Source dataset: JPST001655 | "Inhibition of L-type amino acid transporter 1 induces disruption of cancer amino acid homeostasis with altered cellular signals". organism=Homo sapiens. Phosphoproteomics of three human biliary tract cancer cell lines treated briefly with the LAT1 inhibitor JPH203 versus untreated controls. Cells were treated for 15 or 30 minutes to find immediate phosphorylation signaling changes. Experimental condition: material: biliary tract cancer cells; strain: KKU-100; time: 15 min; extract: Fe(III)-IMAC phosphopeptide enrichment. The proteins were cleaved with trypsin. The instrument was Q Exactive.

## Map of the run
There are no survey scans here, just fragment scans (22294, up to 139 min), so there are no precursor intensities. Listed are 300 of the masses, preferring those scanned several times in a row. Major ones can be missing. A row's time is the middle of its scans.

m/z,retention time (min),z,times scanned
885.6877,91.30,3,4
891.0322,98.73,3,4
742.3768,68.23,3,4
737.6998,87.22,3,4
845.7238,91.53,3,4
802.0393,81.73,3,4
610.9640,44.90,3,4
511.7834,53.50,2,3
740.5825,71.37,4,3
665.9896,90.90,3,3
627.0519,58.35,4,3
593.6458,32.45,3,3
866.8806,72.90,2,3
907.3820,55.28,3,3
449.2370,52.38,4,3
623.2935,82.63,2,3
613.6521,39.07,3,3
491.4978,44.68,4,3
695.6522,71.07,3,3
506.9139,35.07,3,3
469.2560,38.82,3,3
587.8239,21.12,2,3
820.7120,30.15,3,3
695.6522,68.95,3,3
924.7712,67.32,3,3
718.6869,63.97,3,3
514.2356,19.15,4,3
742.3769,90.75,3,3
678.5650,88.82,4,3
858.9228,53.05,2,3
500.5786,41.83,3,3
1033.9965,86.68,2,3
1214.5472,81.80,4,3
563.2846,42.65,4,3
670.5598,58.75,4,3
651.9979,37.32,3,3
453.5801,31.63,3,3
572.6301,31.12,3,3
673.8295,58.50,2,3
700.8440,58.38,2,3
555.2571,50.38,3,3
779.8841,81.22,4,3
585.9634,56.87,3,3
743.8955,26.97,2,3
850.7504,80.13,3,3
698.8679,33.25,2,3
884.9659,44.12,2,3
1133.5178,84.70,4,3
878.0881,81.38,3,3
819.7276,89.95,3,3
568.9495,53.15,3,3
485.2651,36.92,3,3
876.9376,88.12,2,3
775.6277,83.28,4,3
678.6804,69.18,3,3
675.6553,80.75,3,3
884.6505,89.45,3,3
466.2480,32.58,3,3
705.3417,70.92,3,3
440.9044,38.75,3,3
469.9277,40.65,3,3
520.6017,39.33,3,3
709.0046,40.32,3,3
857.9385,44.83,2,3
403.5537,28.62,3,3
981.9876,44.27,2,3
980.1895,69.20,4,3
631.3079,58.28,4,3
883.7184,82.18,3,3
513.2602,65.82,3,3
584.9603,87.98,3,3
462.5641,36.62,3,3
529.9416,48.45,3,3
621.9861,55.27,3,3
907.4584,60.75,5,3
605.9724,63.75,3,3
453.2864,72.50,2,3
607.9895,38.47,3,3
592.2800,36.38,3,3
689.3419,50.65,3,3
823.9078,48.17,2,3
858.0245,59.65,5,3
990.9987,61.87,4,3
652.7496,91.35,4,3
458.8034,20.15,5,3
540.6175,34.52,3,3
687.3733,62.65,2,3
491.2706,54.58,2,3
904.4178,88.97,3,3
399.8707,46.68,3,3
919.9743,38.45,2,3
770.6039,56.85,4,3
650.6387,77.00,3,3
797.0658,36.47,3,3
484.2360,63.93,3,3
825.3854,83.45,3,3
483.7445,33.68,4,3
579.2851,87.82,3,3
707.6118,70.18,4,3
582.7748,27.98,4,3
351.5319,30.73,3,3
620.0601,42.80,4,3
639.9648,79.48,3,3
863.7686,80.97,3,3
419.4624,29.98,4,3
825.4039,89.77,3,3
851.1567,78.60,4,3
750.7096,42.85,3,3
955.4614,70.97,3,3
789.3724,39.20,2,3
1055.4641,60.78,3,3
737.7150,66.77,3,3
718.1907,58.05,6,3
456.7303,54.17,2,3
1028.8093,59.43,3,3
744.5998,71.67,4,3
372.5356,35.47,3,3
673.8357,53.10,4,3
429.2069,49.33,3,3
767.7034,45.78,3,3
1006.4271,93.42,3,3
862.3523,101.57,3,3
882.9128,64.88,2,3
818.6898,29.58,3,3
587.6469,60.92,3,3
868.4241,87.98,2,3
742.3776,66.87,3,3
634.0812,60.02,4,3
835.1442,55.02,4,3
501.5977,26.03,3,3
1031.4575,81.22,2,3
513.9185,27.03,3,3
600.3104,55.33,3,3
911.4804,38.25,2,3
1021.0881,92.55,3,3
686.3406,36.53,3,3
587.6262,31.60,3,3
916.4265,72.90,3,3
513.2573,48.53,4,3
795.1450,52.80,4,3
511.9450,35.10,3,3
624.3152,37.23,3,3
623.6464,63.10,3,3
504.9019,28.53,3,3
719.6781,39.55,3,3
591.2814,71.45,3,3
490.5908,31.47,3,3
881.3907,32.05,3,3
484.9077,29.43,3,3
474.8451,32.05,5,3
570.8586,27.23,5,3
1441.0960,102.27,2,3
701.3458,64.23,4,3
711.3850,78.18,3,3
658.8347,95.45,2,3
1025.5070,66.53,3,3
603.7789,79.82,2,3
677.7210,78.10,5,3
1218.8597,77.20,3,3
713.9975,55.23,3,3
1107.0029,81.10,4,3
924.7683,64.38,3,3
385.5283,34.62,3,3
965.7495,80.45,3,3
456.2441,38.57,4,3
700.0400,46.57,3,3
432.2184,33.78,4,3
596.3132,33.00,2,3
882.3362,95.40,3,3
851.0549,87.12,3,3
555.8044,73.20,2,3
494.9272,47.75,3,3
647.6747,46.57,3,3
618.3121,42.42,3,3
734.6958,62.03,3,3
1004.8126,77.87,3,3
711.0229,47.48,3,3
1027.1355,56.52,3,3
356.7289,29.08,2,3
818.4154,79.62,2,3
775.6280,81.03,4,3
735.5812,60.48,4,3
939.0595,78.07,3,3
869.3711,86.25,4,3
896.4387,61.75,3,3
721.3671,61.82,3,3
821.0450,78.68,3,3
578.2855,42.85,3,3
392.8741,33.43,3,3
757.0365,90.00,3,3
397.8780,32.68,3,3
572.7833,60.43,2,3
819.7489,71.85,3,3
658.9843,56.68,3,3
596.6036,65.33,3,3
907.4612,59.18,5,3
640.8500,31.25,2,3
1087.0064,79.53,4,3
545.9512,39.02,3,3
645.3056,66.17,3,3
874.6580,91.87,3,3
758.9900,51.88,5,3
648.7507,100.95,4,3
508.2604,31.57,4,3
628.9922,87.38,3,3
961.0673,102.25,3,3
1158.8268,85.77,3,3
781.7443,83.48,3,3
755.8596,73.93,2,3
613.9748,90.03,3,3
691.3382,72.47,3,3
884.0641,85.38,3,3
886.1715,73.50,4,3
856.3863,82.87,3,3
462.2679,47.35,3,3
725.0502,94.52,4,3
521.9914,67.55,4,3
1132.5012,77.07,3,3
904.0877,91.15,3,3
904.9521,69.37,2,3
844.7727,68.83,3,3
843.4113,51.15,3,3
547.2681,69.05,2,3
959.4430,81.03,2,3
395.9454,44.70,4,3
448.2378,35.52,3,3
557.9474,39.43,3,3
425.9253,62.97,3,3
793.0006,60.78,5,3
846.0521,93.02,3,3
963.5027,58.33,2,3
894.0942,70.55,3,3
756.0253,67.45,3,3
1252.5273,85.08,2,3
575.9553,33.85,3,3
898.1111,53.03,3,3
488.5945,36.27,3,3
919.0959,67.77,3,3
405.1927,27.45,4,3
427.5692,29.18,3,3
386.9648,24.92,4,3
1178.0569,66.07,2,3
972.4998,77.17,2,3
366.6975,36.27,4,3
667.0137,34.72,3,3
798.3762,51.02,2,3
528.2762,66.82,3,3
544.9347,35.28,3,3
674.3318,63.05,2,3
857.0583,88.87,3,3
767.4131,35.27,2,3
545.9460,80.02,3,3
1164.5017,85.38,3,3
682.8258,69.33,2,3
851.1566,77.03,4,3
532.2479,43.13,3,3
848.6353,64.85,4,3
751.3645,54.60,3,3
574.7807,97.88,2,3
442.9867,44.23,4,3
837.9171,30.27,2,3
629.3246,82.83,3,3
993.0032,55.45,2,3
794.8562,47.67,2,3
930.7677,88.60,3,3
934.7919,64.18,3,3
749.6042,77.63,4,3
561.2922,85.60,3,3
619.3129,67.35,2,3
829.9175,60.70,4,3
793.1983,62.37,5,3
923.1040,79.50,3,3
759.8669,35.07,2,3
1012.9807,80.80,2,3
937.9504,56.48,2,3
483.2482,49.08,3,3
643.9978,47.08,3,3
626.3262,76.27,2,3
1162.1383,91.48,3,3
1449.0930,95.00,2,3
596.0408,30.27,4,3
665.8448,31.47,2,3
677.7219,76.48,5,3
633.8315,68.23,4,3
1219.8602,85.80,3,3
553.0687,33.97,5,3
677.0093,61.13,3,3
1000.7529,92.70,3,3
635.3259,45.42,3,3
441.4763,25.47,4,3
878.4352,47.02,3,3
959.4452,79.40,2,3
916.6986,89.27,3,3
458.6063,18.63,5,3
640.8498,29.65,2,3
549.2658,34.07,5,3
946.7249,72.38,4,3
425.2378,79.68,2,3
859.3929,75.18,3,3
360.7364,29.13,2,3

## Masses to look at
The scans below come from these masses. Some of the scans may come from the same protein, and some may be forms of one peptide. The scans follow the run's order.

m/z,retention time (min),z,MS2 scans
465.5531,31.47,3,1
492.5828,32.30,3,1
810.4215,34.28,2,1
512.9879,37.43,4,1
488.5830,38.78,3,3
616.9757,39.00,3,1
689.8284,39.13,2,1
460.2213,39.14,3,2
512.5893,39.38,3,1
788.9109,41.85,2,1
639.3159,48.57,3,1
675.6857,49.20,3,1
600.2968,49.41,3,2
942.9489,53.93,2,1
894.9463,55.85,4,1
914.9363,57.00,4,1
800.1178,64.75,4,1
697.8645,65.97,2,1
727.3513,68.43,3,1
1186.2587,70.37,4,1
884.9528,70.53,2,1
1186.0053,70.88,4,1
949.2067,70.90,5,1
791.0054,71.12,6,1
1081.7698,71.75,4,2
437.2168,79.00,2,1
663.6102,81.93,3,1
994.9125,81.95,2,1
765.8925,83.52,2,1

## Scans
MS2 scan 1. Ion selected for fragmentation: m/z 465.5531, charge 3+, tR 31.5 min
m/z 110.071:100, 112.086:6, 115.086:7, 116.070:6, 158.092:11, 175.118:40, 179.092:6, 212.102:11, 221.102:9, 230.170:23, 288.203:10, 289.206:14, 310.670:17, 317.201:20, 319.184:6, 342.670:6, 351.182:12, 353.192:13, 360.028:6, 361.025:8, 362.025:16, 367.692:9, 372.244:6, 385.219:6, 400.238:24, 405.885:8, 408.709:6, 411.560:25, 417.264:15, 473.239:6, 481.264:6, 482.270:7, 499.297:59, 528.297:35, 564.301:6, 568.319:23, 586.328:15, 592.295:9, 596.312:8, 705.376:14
Peak labels:
175.118	y1
288.203	y2
499.297	y4
317.201	b1
592.295	b3
158.092	y1-NH3
385.219	y3-NH3
482.270	y4-NH3
568.319	y5-H3PO4
705.376	y6-H3PO4
353.192	y6-H3PO4(2+)
400.238	b2-CH4SO
528.297	b3-CH4SO
289.206	a1
564.301	a3
212.102	int PN
110.071	imm(H)
112.086	imm(R-NH3)
230.170	whole tag
Match: (tmt)-SM(ox)QHS(ph)PNLR
Est. probability: 0.99
Source protein: Nebulette (NEBL, O76041)

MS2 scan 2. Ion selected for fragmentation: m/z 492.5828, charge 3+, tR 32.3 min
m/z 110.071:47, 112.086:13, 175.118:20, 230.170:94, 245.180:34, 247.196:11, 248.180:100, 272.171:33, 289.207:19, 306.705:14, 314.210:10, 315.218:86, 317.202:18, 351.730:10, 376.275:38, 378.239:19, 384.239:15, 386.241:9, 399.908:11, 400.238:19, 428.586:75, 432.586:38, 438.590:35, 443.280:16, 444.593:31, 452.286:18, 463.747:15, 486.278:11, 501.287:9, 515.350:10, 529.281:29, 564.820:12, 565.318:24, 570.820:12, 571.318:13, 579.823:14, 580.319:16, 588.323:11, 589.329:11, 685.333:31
Peak labels:
376.275	y1
315.218	y3(2+)
317.202	b1
515.350	y2-NH3
306.705	y3-NH3(2+)
400.238	b2-CH4SO
529.281	b3-CH4SO
289.207	a1
112.086	imm(R-NH3)
230.170	whole tag
Match: (tmt)-SM(ox)ESS(ph)PRK(tmt)
Est. probability: 0.65
Alternatives: (tmt)-SM(ox)ES(ph)SPRK(tmt) 0.20
Source protein: Lysine-rich nucleolar protein 1 (KNOP1, Q1ED39)

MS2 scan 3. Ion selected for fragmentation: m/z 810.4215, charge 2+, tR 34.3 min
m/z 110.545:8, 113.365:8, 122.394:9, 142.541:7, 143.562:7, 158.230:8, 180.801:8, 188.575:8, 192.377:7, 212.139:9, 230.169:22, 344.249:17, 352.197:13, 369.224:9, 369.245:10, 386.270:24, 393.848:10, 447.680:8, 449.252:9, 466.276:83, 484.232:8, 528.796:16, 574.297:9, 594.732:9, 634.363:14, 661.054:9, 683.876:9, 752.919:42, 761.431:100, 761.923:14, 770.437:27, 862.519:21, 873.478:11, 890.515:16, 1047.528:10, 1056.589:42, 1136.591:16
Peak labels:
369.224	y3
466.276	y4
386.270	b1
890.515	b7
352.197	y3-NH3
449.252	y4-NH3
1136.591	y12-H3PO4
634.363	b4-NH3
873.478	b7-NH3
1056.589	b9-H3PO4
528.796	b9-H3PO4(2+)
862.519	a7
761.431	prec-H3PO4(2+)
230.169	whole tag
Match: (tmt)-RHGAPAAPS(ph)PPPR
Est. probability: 0.90
Source protein: TBC1 domain family member 10B (TBC1D10B, Q4KMP7)

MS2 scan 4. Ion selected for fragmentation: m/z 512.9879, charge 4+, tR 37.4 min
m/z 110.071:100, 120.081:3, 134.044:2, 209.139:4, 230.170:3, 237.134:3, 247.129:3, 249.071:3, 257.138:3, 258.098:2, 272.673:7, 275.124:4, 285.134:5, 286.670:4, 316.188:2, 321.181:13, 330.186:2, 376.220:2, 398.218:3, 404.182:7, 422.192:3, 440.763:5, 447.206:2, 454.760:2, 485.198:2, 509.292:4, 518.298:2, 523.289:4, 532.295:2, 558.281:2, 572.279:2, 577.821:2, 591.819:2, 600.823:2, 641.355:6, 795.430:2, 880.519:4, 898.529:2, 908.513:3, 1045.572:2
Peak labels:
134.044	y1
249.071	y2
485.198	y4
286.670	b3(2+)
447.206	b6(2+)
572.279	b8(2+)
641.355	b4-H3PO4
321.181	b4-H3PO4(2+)
795.430	b6-H3PO4
398.218	b6-H3PO4(2+)
908.513	b7-H3PO4
454.760	b7-H3PO4(2+)
1045.572	b8-H3PO4
523.289	b8-H3PO4(2+)
591.819	b9-H3PO4(2+)
209.139	int HV-CO
237.134	int HV
247.129	int HH-CO
257.138	int HF-CO
275.124	int HH
285.134	int HF
422.192	int HHF
110.071	imm(H)
120.081	imm(F)
230.170	whole tag
Match: (tmt)-RGES(ph)PGLHHFHHVDD
Est. probability: 0.99
Source protein: Isoform 5 of Regulation of nuclear pre-mRNA domain-containing protein 2 (RPRD2, Q5VT52-5)

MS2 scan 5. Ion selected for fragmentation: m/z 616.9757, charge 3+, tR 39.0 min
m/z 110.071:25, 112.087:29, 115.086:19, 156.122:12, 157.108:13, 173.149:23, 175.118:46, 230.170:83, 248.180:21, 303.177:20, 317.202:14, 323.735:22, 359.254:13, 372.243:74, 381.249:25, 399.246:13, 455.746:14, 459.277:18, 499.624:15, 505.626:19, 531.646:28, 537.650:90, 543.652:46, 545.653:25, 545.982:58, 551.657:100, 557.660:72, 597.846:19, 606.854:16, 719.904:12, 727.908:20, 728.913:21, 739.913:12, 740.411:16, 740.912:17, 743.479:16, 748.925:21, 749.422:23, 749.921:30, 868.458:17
Peak labels:
175.118	y1
303.177	y2
459.277	y3
317.202	b1
157.108	y1-H2O
455.746	y8-H3PO4(2+)
743.479	b3-H3PO4
372.243	b3-H3PO4(2+)
112.087	imm(R-NH3)
230.170	whole tag
Match: (tmt)-SK(tmt)S(ph)PAS(ph)VDRQR
Est. probability: 0.98
Source protein: Serine/arginine-rich splicing factor 5 (SRSF5, Q13243)

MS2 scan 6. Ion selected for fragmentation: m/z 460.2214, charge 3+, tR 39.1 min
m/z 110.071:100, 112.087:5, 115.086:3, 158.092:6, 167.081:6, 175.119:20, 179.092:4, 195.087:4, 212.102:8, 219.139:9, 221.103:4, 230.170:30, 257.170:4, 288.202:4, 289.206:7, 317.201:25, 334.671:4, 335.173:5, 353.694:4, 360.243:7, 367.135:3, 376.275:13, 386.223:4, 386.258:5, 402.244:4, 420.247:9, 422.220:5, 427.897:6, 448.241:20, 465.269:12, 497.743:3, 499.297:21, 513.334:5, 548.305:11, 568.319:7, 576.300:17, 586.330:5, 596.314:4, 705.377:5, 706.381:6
Relative to scan 1, the neutral mass is about 16.00 Da lighter. Recurring here: scan 1's b1, y1, y2 and y4. Shifted by that mass: scan 1's b3 to 576.300.
Peak labels:
175.119	y1
288.202	y2
402.244	y3
499.297	y4
317.201	b1
448.241	b2
576.300	b3
158.092	y1-NH3
568.319	y5-H3PO4
705.377	y6-H3PO4
289.206	a1
420.247	a2
548.305	a3
212.102	int PN
110.071	imm(H)
112.087	imm(R-NH3)
230.170	whole tag
Match: (tmt)-SMQHS(ph)PNLR
Est. probability: 0.99
Source protein: Nebulette (NEBL, O76041)

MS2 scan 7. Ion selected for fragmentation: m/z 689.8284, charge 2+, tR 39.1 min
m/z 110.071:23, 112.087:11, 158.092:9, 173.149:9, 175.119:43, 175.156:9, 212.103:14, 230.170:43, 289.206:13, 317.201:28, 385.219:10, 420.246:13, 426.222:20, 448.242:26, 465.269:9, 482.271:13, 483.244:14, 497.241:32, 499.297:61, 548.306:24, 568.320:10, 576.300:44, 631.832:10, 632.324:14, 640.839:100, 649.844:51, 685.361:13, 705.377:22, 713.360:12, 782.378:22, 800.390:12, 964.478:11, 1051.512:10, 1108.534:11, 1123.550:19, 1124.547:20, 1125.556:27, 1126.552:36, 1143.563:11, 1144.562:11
Same neutral mass as scan 6, at another charge and at about the same time. Shared peaks include that scan's b1, b2, b3, y1 and y4.
Peak labels:
175.119	y1
499.297	y4
317.201	b1
448.242	b2
576.300	b3
713.360	b4
158.092	y1-NH3
385.219	y3-NH3
482.271	y4-NH3
568.320	y5-H3PO4
705.377	y6-H3PO4
964.478	y8-H3PO4
782.378	b5-H3PO4
497.241	b7-H3PO4(2+)
289.206	a1
420.246	a2
548.306	a3
685.361	a4
640.839	prec-H3PO4(2+)
212.103	int PN
110.071	imm(H)
112.087	imm(R-NH3)
230.170	whole tag
Match: (tmt)-SMQHS(ph)PNLR
Est. probability: 0.99
Source protein: Nebulette (NEBL, O76041)

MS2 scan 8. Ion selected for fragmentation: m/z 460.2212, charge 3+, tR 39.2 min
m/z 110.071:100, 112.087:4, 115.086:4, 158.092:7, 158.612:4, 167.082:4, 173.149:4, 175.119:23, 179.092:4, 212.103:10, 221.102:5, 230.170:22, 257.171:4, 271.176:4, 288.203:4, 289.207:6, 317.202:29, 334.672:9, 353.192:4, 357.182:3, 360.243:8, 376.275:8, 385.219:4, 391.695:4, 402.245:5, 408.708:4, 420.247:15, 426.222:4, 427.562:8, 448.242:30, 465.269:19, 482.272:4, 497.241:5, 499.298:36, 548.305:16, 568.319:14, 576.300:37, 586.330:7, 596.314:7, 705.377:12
The same neutral mass as scan 7, in a different charge state and at about the same time. Shared peaks include scan 7's b1, b2, b3, y1 and y4.
Peak labels:
175.119	y1
288.203	y2
402.245	y3
499.298	y4
317.202	b1
448.242	b2
576.300	b3
357.182	b4(2+)
158.092	y1-NH3
271.176	y2-NH3
385.219	y3-NH3
482.272	y4-NH3
568.319	y5-H3PO4
705.377	y6-H3PO4
353.192	y6-H3PO4(2+)
391.695	b5-H3PO4(2+)
497.241	b7-H3PO4(2+)
289.207	a1
420.247	a2
548.305	a3
427.562	prec-H3PO4(3+)
212.103	int PN
110.071	imm(H)
112.087	imm(R-NH3)
230.170	whole tag
Match: (tmt)-SMQHS(ph)PNLR
Est. probability: 0.99
Source protein: Nebulette (NEBL, O76041)

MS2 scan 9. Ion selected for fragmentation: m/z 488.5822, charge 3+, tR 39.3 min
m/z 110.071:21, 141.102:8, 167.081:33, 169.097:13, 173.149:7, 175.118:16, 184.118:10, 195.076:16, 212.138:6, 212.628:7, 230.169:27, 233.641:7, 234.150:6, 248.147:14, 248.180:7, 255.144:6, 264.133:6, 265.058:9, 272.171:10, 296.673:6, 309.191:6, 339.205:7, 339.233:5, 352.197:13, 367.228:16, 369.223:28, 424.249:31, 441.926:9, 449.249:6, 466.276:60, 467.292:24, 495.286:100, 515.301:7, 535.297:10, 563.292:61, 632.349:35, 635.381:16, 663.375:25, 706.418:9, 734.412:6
Relative to scan 3, this peptide measures about 156.10 Da lighter. Recurring here: scan 3's y3 and y4. Moved by the same mass: that scan's b7 to 734.412 (b6 here).
Peak labels:
175.118	y1
272.171	y2
369.223	y3
466.276	y4
233.641	y4(2+)
367.228	b1
184.118	b1(2+)
424.249	b2
212.628	b2(2+)
495.286	b3
248.147	b3(2+)
296.673	b4(2+)
663.375	b5
734.412	b6
255.144	y2-NH3
352.197	y3-NH3
449.249	y4-NH3
535.297	y5-H3PO4
632.349	y6-H3PO4
339.233	a1
467.292	a3
635.381	a5
706.418	a6
141.102	int AP-CO
169.097	int AP
265.058	int PS(ph)
110.071	imm(H)
230.169	whole tag
Match: (tmt)-HGAPAAPS(ph)PPPR
Est. probability: 0.99
Source protein: TBC1 domain family member 10B (TBC1D10B, Q4KMP7)

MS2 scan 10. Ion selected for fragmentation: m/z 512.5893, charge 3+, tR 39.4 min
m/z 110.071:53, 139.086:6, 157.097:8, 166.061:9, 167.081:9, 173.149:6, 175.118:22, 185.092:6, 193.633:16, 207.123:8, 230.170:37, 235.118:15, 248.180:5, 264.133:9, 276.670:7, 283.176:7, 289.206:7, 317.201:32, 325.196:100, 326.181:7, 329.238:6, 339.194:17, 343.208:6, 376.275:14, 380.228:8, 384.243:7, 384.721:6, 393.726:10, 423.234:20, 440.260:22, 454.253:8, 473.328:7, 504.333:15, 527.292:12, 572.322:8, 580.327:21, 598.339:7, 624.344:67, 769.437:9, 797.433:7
Peak labels:
175.118	y1
343.208	y3
440.260	y4
527.292	y5
624.344	y6
317.201	b1
325.196	y3-H2O
326.181	y3-NH3
423.234	y4-NH3
580.327	b4-H3PO4
289.206	a1
157.097	int PS-CO
167.081	int PS-H2O
185.092	int PS
207.123	int PH-CO
235.118	int PH
110.071	imm(H)
230.170	whole tag
Match: (tmt)-SPPS(ph)PHPSPPAR
Est. probability: 0.98
Source protein: Centlein (CNTLN, Q9NXG0)

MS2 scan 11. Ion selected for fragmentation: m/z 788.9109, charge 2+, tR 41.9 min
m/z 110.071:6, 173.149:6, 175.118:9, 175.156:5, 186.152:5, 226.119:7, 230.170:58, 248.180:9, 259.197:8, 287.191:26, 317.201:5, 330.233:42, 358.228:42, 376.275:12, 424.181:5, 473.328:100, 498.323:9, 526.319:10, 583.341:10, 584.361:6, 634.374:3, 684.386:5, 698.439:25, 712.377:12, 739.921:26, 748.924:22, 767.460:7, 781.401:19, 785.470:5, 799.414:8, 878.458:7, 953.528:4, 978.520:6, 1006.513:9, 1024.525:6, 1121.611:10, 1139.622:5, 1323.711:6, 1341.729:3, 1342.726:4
Peak labels:
376.275	y1
473.328	y2
698.439	y4
287.191	b1
358.228	b2
526.319	b4
583.341	b5
712.377	b6
584.361	y3-NH3
767.460	y5-H3PO4
953.528	y7-H3PO4
1121.611	y9-H3PO4
781.401	b7-H3PO4
878.458	b8-H3PO4
1006.513	b9-H3PO4
259.197	a1
330.233	a2
498.323	a4
684.386	a6
739.921	prec-H3PO4(2+)
226.119	int PQ
230.170	whole tag
Match: (tmt)-GAPAGES(ph)PQPK(tmt)
Est. probability: 0.99
Source protein: Protein Niban 2 (NIBAN2, Q96TA1)

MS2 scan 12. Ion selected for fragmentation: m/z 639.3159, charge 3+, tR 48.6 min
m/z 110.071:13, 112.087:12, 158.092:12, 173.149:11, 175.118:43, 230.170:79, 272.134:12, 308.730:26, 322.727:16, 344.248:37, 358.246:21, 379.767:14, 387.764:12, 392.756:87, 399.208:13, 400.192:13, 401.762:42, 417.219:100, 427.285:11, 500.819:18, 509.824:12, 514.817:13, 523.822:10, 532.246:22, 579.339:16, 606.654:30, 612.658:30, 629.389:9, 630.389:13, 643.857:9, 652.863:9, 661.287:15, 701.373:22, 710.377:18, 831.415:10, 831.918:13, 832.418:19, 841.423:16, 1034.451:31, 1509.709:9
Peak labels:
175.118	y1
417.219	y3
532.246	y4
661.287	y5
1034.451	y8
322.727	b2(2+)
358.246	b3(2+)
158.092	y1-NH3
272.134	y2-NH3
399.208	y3-H2O
400.192	y3-NH3
392.756	b4-H3PO4(2+)
514.817	b6-H3PO4(2+)
579.339	b7-H3PO4(2+)
643.857	b8-H3PO4(2+)
701.373	b9-H3PO4(2+)
606.654	prec-H3PO4(3+)
112.087	imm(R-NH3)
230.170	whole tag
Match: (tmt)-GK(tmt)AS(ph)PFEEDQNR
Est. probability: 0.99
Source protein: Pumilio homolog 2 (PUM2, Q8TB72)

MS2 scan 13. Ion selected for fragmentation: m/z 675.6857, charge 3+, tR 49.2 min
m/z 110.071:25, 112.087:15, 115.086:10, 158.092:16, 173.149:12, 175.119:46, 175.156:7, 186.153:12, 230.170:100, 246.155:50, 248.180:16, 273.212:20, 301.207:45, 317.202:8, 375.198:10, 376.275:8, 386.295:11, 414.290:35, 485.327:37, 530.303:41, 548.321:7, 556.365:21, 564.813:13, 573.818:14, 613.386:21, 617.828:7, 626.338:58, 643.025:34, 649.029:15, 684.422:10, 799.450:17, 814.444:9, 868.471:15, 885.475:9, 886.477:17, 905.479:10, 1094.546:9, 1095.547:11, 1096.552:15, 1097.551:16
Peak labels:
175.119	y1
246.155	y2
375.198	y3
530.303	y7(2+)
301.207	b1
414.290	b2
485.327	b3
556.365	b4
613.386	b5
684.422	b6
799.450	b7
158.092	y1-NH3
564.813	y8-H3PO4(2+)
868.471	b8-H3PO4
273.212	a1
386.295	a2
643.025	prec-H3PO4(3+)
814.444	int PK(tmt)TEE
112.087	imm(R-NH3)
230.170	whole tag
Match: (tmt)-ALAAGADS(ph)PK(tmt)TEEAR
Est. probability: 0.98
Source protein: TBC1 domain family member 10B (TBC1D10B, Q4KMP7)

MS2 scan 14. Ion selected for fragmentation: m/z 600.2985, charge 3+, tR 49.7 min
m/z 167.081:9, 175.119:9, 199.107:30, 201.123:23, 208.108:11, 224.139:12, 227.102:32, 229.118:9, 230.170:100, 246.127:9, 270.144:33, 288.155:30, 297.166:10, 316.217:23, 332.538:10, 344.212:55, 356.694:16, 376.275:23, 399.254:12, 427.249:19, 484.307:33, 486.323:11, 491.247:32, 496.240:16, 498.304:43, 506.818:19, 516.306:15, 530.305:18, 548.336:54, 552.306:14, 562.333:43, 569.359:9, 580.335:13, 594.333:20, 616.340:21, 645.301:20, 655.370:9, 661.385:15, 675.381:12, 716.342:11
Peak labels:
344.212	b1
491.247	b2
530.305	b5(2+)
594.333	b6(2+)
201.123	y2-H3PO4
288.155	y3-H3PO4
427.249	b2-CH4SO
316.217	a1
569.359	int PNK(tmt)
230.170	whole tag
Match: (tmt)-NM(ox)PNK(tmt)QPESS(ph)L
Est. probability: 0.75
Alternatives: (tmt)-NM(ox)PNK(tmt)QPES(ph)SL 0.20
Source protein: Proton-coupled zinc antiporter SLC30A1 (SLC30A1, Q9Y6M5)

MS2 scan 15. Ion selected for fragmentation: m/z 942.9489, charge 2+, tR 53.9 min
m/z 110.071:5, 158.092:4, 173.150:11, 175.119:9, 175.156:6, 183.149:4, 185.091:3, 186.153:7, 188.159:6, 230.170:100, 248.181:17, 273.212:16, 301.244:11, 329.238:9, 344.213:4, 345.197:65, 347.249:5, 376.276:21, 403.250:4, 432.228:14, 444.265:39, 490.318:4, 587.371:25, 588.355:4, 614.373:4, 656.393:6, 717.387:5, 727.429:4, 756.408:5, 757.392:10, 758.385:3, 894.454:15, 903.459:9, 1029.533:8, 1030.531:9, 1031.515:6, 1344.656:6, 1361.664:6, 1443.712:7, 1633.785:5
Peak labels:
376.276	y1
490.318	y2
587.371	y3
344.213	b1
756.408	b5
656.393	y4-H3PO4
727.429	y5-H3PO4
1031.515	y8-H3PO4
1443.712	y12-H3PO4
403.250	a2
230.170	whole tag
Match: (tmt)-NSPLDC(cam)GSAS(ph)PNK(tmt)
Est. probability: 0.98
Source protein: Ankyrin repeat domain-containing protein 17 (ANKRD17, O75179)

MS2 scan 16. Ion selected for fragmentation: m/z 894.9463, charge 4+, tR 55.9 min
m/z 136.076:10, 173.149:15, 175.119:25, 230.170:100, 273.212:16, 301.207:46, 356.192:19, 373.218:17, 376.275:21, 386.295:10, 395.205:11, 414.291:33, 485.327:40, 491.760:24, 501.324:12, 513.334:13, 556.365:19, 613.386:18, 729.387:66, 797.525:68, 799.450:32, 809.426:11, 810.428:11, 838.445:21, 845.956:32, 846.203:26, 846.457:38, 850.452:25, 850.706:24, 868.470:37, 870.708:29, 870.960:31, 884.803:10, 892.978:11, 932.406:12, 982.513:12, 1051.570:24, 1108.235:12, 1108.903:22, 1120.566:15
Against scan 13, the neutral mass is about 1551.72 Da heavier. Recurring here: scan 13's b1, b2, b3, b4, b5, b7 and y1.
Peak labels:
175.119	y1
373.218	y3
729.387	y7
301.207	b1
414.291	b2
485.327	b3
556.365	b4
613.386	b5
799.450	b7
356.192	y3-NH3
1120.566	y12-H3PO4
850.452	y18-H3PO4(2+)
868.470	b8-H3PO4
273.212	a1
386.295	a2
230.170	whole tag
Match: (tmt)-ALAAGADS(ph)PK(tmt)TEEARPSPAPGPGT(ph)PTGTPTR
Est. probability: 0.75
Alternatives: (tmt)-ALAAGADSPK(tmt)TEEARPS(ph)PAPGPGT(ph)PTGTPTR 0.10
Source protein: TBC1 domain family member 10B (TBC1D10B, Q4KMP7)

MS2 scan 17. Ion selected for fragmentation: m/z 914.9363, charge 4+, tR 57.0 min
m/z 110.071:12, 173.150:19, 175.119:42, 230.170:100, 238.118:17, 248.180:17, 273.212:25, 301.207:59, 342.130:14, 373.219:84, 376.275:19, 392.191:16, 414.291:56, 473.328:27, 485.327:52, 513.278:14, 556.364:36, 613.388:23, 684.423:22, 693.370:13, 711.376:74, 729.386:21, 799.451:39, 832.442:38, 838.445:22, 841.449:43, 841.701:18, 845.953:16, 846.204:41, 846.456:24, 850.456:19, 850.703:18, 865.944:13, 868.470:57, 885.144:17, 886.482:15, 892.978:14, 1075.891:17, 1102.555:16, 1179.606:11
Relative to scan 13, the neutral mass is about 1631.68 Da heavier. Shared peaks include that scan's b1, b2, b3, b4, b5, b6, b7 and y1.
Peak labels:
175.119	y1
373.219	y3
301.207	b1
414.291	b2
485.327	b3
556.364	b4
613.388	b5
684.423	b6
799.451	b7
886.482	b8
513.278	y5-H3PO4
711.376	y7-H3PO4
868.470	b8-H2O
273.212	a1
230.170	whole tag
Match: (tmt)-ALAAGADSPK(tmt)TEEARPS(ph)PAPGPGT(ph)PTGT(ph)PTR
Est. probability: 0.65
Alternatives: (tmt)-ALAAGADSPK(tmt)T(ph)EEARPSPAPGPGT(ph)PTGT(ph)PTR 0.05; (tmt)-ALAAGADSPK(tmt)T(ph)EEARPS(ph)PAPGPGTPTGT(ph)PTR 0.05
Source protein: TBC1 domain family member 10B (TBC1D10B, Q4KMP7), if the peptide is right

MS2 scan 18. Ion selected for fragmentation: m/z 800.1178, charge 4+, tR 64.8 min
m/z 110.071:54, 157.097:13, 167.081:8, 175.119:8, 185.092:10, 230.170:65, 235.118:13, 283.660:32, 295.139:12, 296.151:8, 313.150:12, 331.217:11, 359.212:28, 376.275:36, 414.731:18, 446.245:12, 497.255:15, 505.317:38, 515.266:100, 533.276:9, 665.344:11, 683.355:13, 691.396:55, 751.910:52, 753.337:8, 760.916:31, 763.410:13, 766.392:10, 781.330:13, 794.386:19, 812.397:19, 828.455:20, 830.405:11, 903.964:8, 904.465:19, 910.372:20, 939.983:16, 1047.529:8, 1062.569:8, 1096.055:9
Peak labels:
376.275	y1
505.317	y2
691.396	y3
828.455	y4
414.731	y4(2+)
1062.569	y6
359.212	b1
446.245	b2
781.330	b5
910.372	b6
903.964	y13-H3PO4(2+)
515.266	b3-H3PO4
683.355	b5-H3PO4
812.397	b6-H3PO4
331.217	a1
753.337	a5
157.097	int PS-CO
167.081	int PS-H2O
185.092	int PS
235.118	int PH
295.139	int PSQ-H2O
313.150	int PSQ
110.071	imm(H)
230.170	whole tag
Match: (tmt)-ESS(ph)PAEPSQAGAYDRLS(ph)PHHWEK(tmt)
Est. probability: 0.90
Source protein: Zinc finger protein 174 (ZNF174, Q15697)

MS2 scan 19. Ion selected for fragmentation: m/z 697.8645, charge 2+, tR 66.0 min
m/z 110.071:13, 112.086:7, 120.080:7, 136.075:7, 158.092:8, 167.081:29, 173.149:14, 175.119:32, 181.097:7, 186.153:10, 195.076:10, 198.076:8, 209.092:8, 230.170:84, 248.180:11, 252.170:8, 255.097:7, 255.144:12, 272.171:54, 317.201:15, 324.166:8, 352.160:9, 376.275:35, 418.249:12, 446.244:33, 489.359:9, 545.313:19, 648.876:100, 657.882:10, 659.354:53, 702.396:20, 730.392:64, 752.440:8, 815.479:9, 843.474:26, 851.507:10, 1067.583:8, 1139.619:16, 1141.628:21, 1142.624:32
Peak labels:
175.119	y1
272.171	y2
317.201	b1
446.244	b2
545.313	b3
659.354	b4
730.392	b5
843.474	b6
158.092	y1-NH3
255.144	y2-NH3
324.166	y5-H2O(2+)
752.440	y7-H3PO4
851.507	y8-H3PO4
418.249	a2
702.396	a5
815.479	a6
648.876	prec-H3PO4(2+)
112.086	imm(R-NH3)
230.170	whole tag
Match: (tmt)-SEVNAILS(ph)PR
Est. probability: 0.99
Source protein: Pumilio homolog 2 (PUM2, Q8TB72)

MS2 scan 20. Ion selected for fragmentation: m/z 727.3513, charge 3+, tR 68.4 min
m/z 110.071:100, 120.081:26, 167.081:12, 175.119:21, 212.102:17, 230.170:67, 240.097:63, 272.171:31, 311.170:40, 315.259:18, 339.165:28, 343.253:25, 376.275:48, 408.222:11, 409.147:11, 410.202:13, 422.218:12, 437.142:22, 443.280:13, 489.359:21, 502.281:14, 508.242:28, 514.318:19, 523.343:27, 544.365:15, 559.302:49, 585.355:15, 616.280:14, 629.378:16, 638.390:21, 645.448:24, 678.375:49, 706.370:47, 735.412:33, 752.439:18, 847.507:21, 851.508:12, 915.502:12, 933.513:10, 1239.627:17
Peak labels:
175.119	y1
272.171	y2
502.281	b3
559.302	b4
706.370	b5
422.218	b6(2+)
752.439	y7-H3PO4
851.508	y8-H3PO4
678.375	a5
110.071	imm(H)
120.081	imm(F)
230.170	whole tag
Match: (tmt)-SGQGFHGNSEVNAILS(ph)PR via the M+1 peak
Est. probability: 0.75
Source protein: Pumilio homolog 2 (PUM2, Q8TB72), if the peptide is right

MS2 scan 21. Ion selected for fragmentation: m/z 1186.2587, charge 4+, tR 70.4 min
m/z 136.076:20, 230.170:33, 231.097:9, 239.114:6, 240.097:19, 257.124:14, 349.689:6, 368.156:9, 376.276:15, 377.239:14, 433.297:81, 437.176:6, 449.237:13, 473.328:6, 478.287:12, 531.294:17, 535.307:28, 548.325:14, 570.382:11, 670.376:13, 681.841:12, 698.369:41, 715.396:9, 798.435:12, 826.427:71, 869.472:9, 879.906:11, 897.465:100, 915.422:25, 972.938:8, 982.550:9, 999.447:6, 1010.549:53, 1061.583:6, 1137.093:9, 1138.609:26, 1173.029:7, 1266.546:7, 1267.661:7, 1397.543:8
Peak labels: no assignments
Match: no peptide assigned

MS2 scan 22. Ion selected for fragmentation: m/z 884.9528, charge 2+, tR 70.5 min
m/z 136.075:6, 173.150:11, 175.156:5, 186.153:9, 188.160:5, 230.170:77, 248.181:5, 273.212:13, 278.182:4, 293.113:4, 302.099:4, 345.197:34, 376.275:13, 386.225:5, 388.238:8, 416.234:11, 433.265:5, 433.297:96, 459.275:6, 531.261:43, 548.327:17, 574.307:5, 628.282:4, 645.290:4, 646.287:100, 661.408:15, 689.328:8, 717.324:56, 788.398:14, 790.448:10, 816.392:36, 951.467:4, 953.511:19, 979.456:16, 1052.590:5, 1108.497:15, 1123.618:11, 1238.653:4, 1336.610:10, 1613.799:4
Peak labels:
376.275	y1
433.297	y2
548.327	y3
661.408	y4
790.448	y5
953.511	y6
1052.590	y7
1123.618	y8
1238.653	y9
345.197	b1
416.234	b2
531.261	b3
646.287	b4
717.324	b5
816.392	b6
979.456	b7
1108.497	b8
1336.610	b10
628.282	b4-H2O
388.238	a2
689.328	a5
788.398	a6
951.467	a7
293.113	int YE
302.099	int ADD
136.075	imm(Y)
230.170	whole tag
Match: (tmt)-DADDAVYELDGK(tmt)
Est. probability: 0.99
Source protein: Serine/arginine-rich splicing factor 5 (SRSF5, Q13243)

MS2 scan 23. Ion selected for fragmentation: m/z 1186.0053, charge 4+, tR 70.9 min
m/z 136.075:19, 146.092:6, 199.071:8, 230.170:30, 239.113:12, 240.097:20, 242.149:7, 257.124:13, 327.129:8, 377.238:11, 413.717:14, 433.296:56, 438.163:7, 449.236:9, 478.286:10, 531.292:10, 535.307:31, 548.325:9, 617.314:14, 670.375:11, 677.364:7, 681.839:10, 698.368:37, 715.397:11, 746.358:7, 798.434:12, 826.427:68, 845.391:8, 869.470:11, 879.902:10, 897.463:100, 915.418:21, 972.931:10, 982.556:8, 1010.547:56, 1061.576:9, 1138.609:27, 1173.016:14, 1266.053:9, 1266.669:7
Peak labels:
433.296	y2
548.325	y3
677.364	y4
1061.576	y7
531.292	y7(2+)
617.314	y9(2+)
681.839	y10(2+)
746.358	y11(2+)
377.238	b1
478.286	b2
535.307	b3
698.368	b4
826.427	b5
897.463	b6
1010.547	b7
1138.609	b8
1266.669	b9
845.391	y13-H3PO4(2+)
670.375	a4
798.434	a5
869.470	a6
982.556	a7
242.149	int IQ
257.124	int QQ
136.075	imm(Y)
230.170	whole tag
Match: (tmt)-FTGYQAIQQQSSSETEGEGGNTADAS(ph)S(ph)EEEGDRVEEDGK(tmt)
Est. probability: 0.15
Alternatives: (tmt)-FTGYQAIQQQS(ph)SSETEGEGGNTADASS(ph)EEEGDRVEEDGK(tmt) 0.10; (tmt)-FTGYQAIQQQSS(ph)SETEGEGGNTADASS(ph)EEEGDRVEEDGK(tmt) 0.10; (tmt)-FTGYQAIQQQSSS(ph)ETEGEGGNTADASS(ph)EEEGDRVEEDGK(tmt) 0.10
Source protein: Hepatoma-derived growth factor-related protein 3 (HDGFL3, Q9Y3E1), if the peptide is right

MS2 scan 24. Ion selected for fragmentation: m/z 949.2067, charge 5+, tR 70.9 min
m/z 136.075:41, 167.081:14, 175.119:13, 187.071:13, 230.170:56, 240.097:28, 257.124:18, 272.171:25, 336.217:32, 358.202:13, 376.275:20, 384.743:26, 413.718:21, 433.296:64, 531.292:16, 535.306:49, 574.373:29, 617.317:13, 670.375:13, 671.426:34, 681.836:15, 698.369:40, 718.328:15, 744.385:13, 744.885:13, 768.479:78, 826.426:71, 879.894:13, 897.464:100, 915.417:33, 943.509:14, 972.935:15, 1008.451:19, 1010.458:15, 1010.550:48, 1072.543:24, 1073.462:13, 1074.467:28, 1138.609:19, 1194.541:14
Peak labels: no assignments
Match: no reliable match

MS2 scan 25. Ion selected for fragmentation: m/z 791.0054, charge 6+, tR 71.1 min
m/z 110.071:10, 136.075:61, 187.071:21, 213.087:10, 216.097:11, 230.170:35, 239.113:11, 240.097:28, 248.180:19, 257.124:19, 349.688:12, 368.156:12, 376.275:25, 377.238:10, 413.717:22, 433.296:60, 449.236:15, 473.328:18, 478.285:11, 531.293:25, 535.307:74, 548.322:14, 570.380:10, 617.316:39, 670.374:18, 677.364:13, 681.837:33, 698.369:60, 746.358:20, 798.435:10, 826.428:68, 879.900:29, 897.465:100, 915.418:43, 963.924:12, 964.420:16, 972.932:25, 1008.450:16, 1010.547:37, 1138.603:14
Peak labels:
376.275	y1
433.296	y2
548.322	y3
677.364	y4
531.293	y7(2+)
617.316	y9(2+)
681.837	y10(2+)
746.358	y11(2+)
377.238	b1
478.285	b2
535.307	b3
698.369	b4
826.428	b5
897.465	b6
1010.547	b7
1138.603	b8
670.374	a4
798.435	a5
187.071	int EG
216.097	int QS
257.124	int QQ
136.075	imm(Y)
230.170	whole tag
Match: (tmt)-FTGYQAIQQQSSSETEGEGGNTADAS(ph)S(ph)EEEGDRVEEDGK(tmt)
Est. probability: 0.10
Alternatives: (tmt)-FTGYQAIQQQS(ph)SSETEGEGGNTADAS(ph)SEEEGDRVEEDGK(tmt) 0.05; (tmt)-FTGYQAIQQQSS(ph)SETEGEGGNTADAS(ph)SEEEGDRVEEDGK(tmt) 0.05; (tmt)-FTGYQAIQQQSSS(ph)ETEGEGGNTADAS(ph)SEEEGDRVEEDGK(tmt) 0.05
Source protein: Hepatoma-derived growth factor-related protein 3 (HDGFL3, Q9Y3E1), if the peptide is right

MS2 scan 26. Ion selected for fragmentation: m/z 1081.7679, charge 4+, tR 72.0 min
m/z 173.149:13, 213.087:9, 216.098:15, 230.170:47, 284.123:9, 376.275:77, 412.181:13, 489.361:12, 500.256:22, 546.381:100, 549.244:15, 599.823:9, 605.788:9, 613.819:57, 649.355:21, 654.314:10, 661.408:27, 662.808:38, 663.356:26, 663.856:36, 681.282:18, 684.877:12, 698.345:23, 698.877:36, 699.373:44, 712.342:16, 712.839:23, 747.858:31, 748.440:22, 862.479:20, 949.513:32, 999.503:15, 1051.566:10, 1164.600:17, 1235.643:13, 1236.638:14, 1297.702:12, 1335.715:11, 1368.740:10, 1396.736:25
Peak labels:
376.275	y1
489.361	y2
546.381	y3
661.408	y4
748.440	y5
862.479	y6
949.513	y7
1164.600	y9
1235.643	y10
654.314	b3
549.244	b8(2+)
605.788	b9(2+)
662.808	b10(2+)
712.342	b11(2+)
747.858	b12(2+)
999.503	b8-H3PO4
500.256	b8-H3PO4(2+)
613.819	b10-H3PO4(2+)
663.356	b11-H3PO4(2+)
1396.736	b12-H3PO4
698.877	b12-H3PO4(2+)
213.087	int PD
216.098	int TN
284.123	int PGE
412.181	int PGEQ
230.170	whole tag
663.856	b11-H3PO4(2+) 13C
699.373	b12-H3PO4(2+) 13C
712.839	b11(2+) 13C
1236.638	y10 13C
Match: (tmt)-S(ph)TRPGSSDINVAPGEQGPDQEETNTLVANTSNSN(deam)GLK(tmt)
Est. probability: 0.90
Source protein: Proton-coupled zinc antiporter SLC30A1 (SLC30A1, Q9Y6M5)

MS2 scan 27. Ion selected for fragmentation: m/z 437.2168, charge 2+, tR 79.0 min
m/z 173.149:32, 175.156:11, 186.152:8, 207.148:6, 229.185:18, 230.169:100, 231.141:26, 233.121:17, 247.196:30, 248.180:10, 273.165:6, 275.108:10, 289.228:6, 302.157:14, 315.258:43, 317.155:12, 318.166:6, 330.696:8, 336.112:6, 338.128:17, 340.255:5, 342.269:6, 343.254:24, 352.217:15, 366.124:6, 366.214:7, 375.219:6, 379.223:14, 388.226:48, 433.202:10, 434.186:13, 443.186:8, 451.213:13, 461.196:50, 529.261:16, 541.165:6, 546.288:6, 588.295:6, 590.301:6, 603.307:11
Peak labels: no assignments
Match: no peptide assigned

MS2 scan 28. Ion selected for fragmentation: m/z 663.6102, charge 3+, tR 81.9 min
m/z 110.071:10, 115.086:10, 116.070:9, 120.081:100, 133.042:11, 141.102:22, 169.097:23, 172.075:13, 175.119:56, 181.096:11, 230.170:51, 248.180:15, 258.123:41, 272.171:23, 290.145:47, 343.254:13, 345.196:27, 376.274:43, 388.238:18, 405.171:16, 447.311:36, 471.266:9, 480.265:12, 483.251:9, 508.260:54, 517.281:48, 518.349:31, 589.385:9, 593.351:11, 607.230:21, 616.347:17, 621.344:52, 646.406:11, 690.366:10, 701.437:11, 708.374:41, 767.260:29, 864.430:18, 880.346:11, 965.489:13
Peak labels:
175.119	y1
290.145	y2
405.171	y3
607.230	y5
767.260	y6
880.346	y7
345.196	b1
508.260	b2
621.344	b3
708.374	b4
690.366	b4-H2O
864.430	b6-H3PO4
480.265	a2
593.351	a3
120.081	imm(F)
133.042	imm(C(cam))
230.170	whole tag
Match: (tmt)-DYLSSS(ph)FLC(cam)SDDDR
Est. probability: 0.60
Alternatives: (tmt)-DYLSS(ph)SFLC(cam)SDDDR 0.35
Source protein: Serine/threonine-protein kinase greatwall (MASTL, Q96GX5)

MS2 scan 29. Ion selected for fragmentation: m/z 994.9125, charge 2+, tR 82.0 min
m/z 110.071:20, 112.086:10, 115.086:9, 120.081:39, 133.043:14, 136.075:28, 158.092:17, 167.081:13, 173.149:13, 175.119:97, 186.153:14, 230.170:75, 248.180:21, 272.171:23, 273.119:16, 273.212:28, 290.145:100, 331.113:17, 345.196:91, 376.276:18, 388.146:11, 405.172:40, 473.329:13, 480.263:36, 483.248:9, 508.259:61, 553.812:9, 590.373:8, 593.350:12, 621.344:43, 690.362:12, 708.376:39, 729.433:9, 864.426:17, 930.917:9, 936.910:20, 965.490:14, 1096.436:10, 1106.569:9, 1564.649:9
Peak labels:
175.119	y1
290.145	y2
405.172	y3
345.196	b1
508.259	b2
621.344	b3
708.376	b4
158.092	y1-NH3
273.119	y2-NH3
388.146	y3-NH3
1096.436	y9-H3PO4
690.362	b4-H2O
864.426	b6-H3PO4
480.263	a2
593.350	a3
112.086	imm(R-NH3)
120.081	imm(F)
133.043	imm(C(cam))
136.075	imm(Y)
230.170	whole tag
Match: (tmt)-DYLSSS(ph)FLC(cam)SDDDR
Est. probability: 0.60
Alternatives: (tmt)-DYLSSSFLC(cam)S(ph)DDDR 0.25; (tmt)-DYLSS(ph)SFLC(cam)SDDDR 0.10
Source protein: Serine/threonine-protein kinase greatwall (MASTL, Q96GX5)

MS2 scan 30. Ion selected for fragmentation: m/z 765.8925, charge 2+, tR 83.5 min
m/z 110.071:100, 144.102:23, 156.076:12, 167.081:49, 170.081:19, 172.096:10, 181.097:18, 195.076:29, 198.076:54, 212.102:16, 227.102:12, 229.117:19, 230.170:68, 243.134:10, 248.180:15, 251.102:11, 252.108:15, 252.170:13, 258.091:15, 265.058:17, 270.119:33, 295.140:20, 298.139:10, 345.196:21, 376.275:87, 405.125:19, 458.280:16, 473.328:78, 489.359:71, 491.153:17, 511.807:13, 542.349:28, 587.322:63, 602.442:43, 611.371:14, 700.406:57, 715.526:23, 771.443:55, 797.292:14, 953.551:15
Peak labels:
270.119	y2
345.196	b1
458.280	b2
587.322	b3
700.406	b4
771.443	b5
252.108	y2-H2O
953.551	b7-H3PO4
110.071	imm(H)
230.170	whole tag
Match: (tmt)-DLELALS(ph)PIHN
Est. probability: 0.99
Source protein: Serine/threonine-protein kinase greatwall (MASTL, Q96GX5)

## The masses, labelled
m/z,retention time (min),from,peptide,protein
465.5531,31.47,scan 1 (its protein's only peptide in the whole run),(tmt)-SM(ox)QHS(ph)PNLR,NEBL (rests on one peptide)
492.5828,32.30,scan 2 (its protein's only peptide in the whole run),(tmt)-SM(ox)ESS(ph)PRK(tmt) (site uncertain),KNOP1 (rests on one peptide)
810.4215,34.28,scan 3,(tmt)-RHGAPAAPS(ph)PPPR,TBC1D10B
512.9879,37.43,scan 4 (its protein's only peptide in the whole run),(tmt)-RGES(ph)PGLHHFHHVDD,RPRD2 (rests on one peptide)
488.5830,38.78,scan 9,(tmt)-HGAPAAPS(ph)PPPR,TBC1D10B
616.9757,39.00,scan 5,(tmt)-SK(tmt)S(ph)PAS(ph)VDRQR,SRSF5
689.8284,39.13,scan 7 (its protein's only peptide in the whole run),(tmt)-SMQHS(ph)PNLR,NEBL (rests on one peptide)
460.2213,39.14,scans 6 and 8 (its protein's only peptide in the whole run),(tmt)-SMQHS(ph)PNLR,NEBL (rests on one peptide)
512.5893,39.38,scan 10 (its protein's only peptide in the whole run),(tmt)-SPPS(ph)PHPSPPAR,CNTLN (rests on one peptide)
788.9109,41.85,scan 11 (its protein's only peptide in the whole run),(tmt)-GAPAGES(ph)PQPK(tmt),NIBAN2 (rests on one peptide)
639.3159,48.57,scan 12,(tmt)-GK(tmt)AS(ph)PFEEDQNR,PUM2
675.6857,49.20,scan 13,(tmt)-ALAAGADS(ph)PK(tmt)TEEAR,TBC1D10B
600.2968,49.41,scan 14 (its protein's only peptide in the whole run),(tmt)-NM(ox)PNK(tmt)QPESS(ph)L (site uncertain),SLC30A1 (rests on one peptide)
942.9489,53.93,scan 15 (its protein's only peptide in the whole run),(tmt)-NSPLDC(cam)GSAS(ph)PNK(tmt),ANKRD17 (rests on one peptide)
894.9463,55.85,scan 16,(tmt)-ALAAGADS(ph)PK(tmt)TEEARPSPAPGPGT(ph)PTGTPTR (site uncertain),TBC1D10B
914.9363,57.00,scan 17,(tmt)-ALAAGADSPK(tmt)TEEARPS(ph)PAPGPGT(ph)PTGT(ph)PTR (uncertain),"TBC1D10B, if the peptide is right"
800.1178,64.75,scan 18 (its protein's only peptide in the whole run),(tmt)-ESS(ph)PAEPSQAGAYDRLS(ph)PHHWEK(tmt),ZNF174 (rests on one peptide)
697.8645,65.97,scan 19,(tmt)-SEVNAILS(ph)PR,PUM2
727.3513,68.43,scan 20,(tmt)-SGQGFHGNSEVNAILS(ph)PR via the M+1 peak (uncertain),"PUM2, if the peptide is right"
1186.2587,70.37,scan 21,unknown,-
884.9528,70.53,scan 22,(tmt)-DADDAVYELDGK(tmt),SRSF5
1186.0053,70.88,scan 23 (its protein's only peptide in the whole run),(tmt)-FTGYQAIQQQSSSETEGEGGNTADAS(ph)S(ph)EEEGDRVEEDGK(tmt) (only a guess),"HDGFL3, if the peptide is right (rests on one peptide)"
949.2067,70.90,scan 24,unknown,-
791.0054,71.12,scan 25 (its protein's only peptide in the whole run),(tmt)-FTGYQAIQQQSSSETEGEGGNTADAS(ph)S(ph)EEEGDRVEEDGK(tmt) (only a guess),"HDGFL3, if the peptide is right (rests on one peptide)"
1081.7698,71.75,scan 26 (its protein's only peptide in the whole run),(tmt)-S(ph)TRPGSSDINVAPGEQGPDQEETNTLVANTSNSN(deam)GLK(tmt),SLC30A1 (rests on one peptide)
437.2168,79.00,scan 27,unknown,-
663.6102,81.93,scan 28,(tmt)-DYLSSS(ph)FLC(cam)SDDDR (site uncertain),MASTL
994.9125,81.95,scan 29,(tmt)-DYLSSS(ph)FLC(cam)SDDDR (site uncertain),MASTL
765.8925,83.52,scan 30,(tmt)-DLELALS(ph)PIHN,MASTL

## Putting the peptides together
- Scans 3, 9, 13 and 16: 4 peptides of TBC1 domain family member 10B (TBC1D10B, Q4KMP7). These scans cover residues 14-26 and 125-155 of its 808 residues. Scan 17 may belong here too.
- Scans 5 and 22: 2 peptides of Serine/arginine-rich splicing factor 5 (SRSF5, Q13243). These scans cover residues 49-60 and 248-258 of its 272 residues.
- Scans 12 and 19: 2 peptides of Pumilio homolog 2 (PUM2, Q8TB72). These scans cover residues 75-84 and 133-144 of its 1066 residues. Scan 20 may belong here too.
- Scans 14 and 26: 2 peptides of Proton-coupled zinc antiporter SLC30A1 (SLC30A1, Q9Y6M5). These scans cover residues 167-203 and 497-507 of its 507 residues.
- Scans 28, 29 and 30: 2 peptides of Serine/threonine-protein kinase greatwall (MASTL, Q96GX5). These scans cover residues 364-374 and 547-560 of its 879 residues.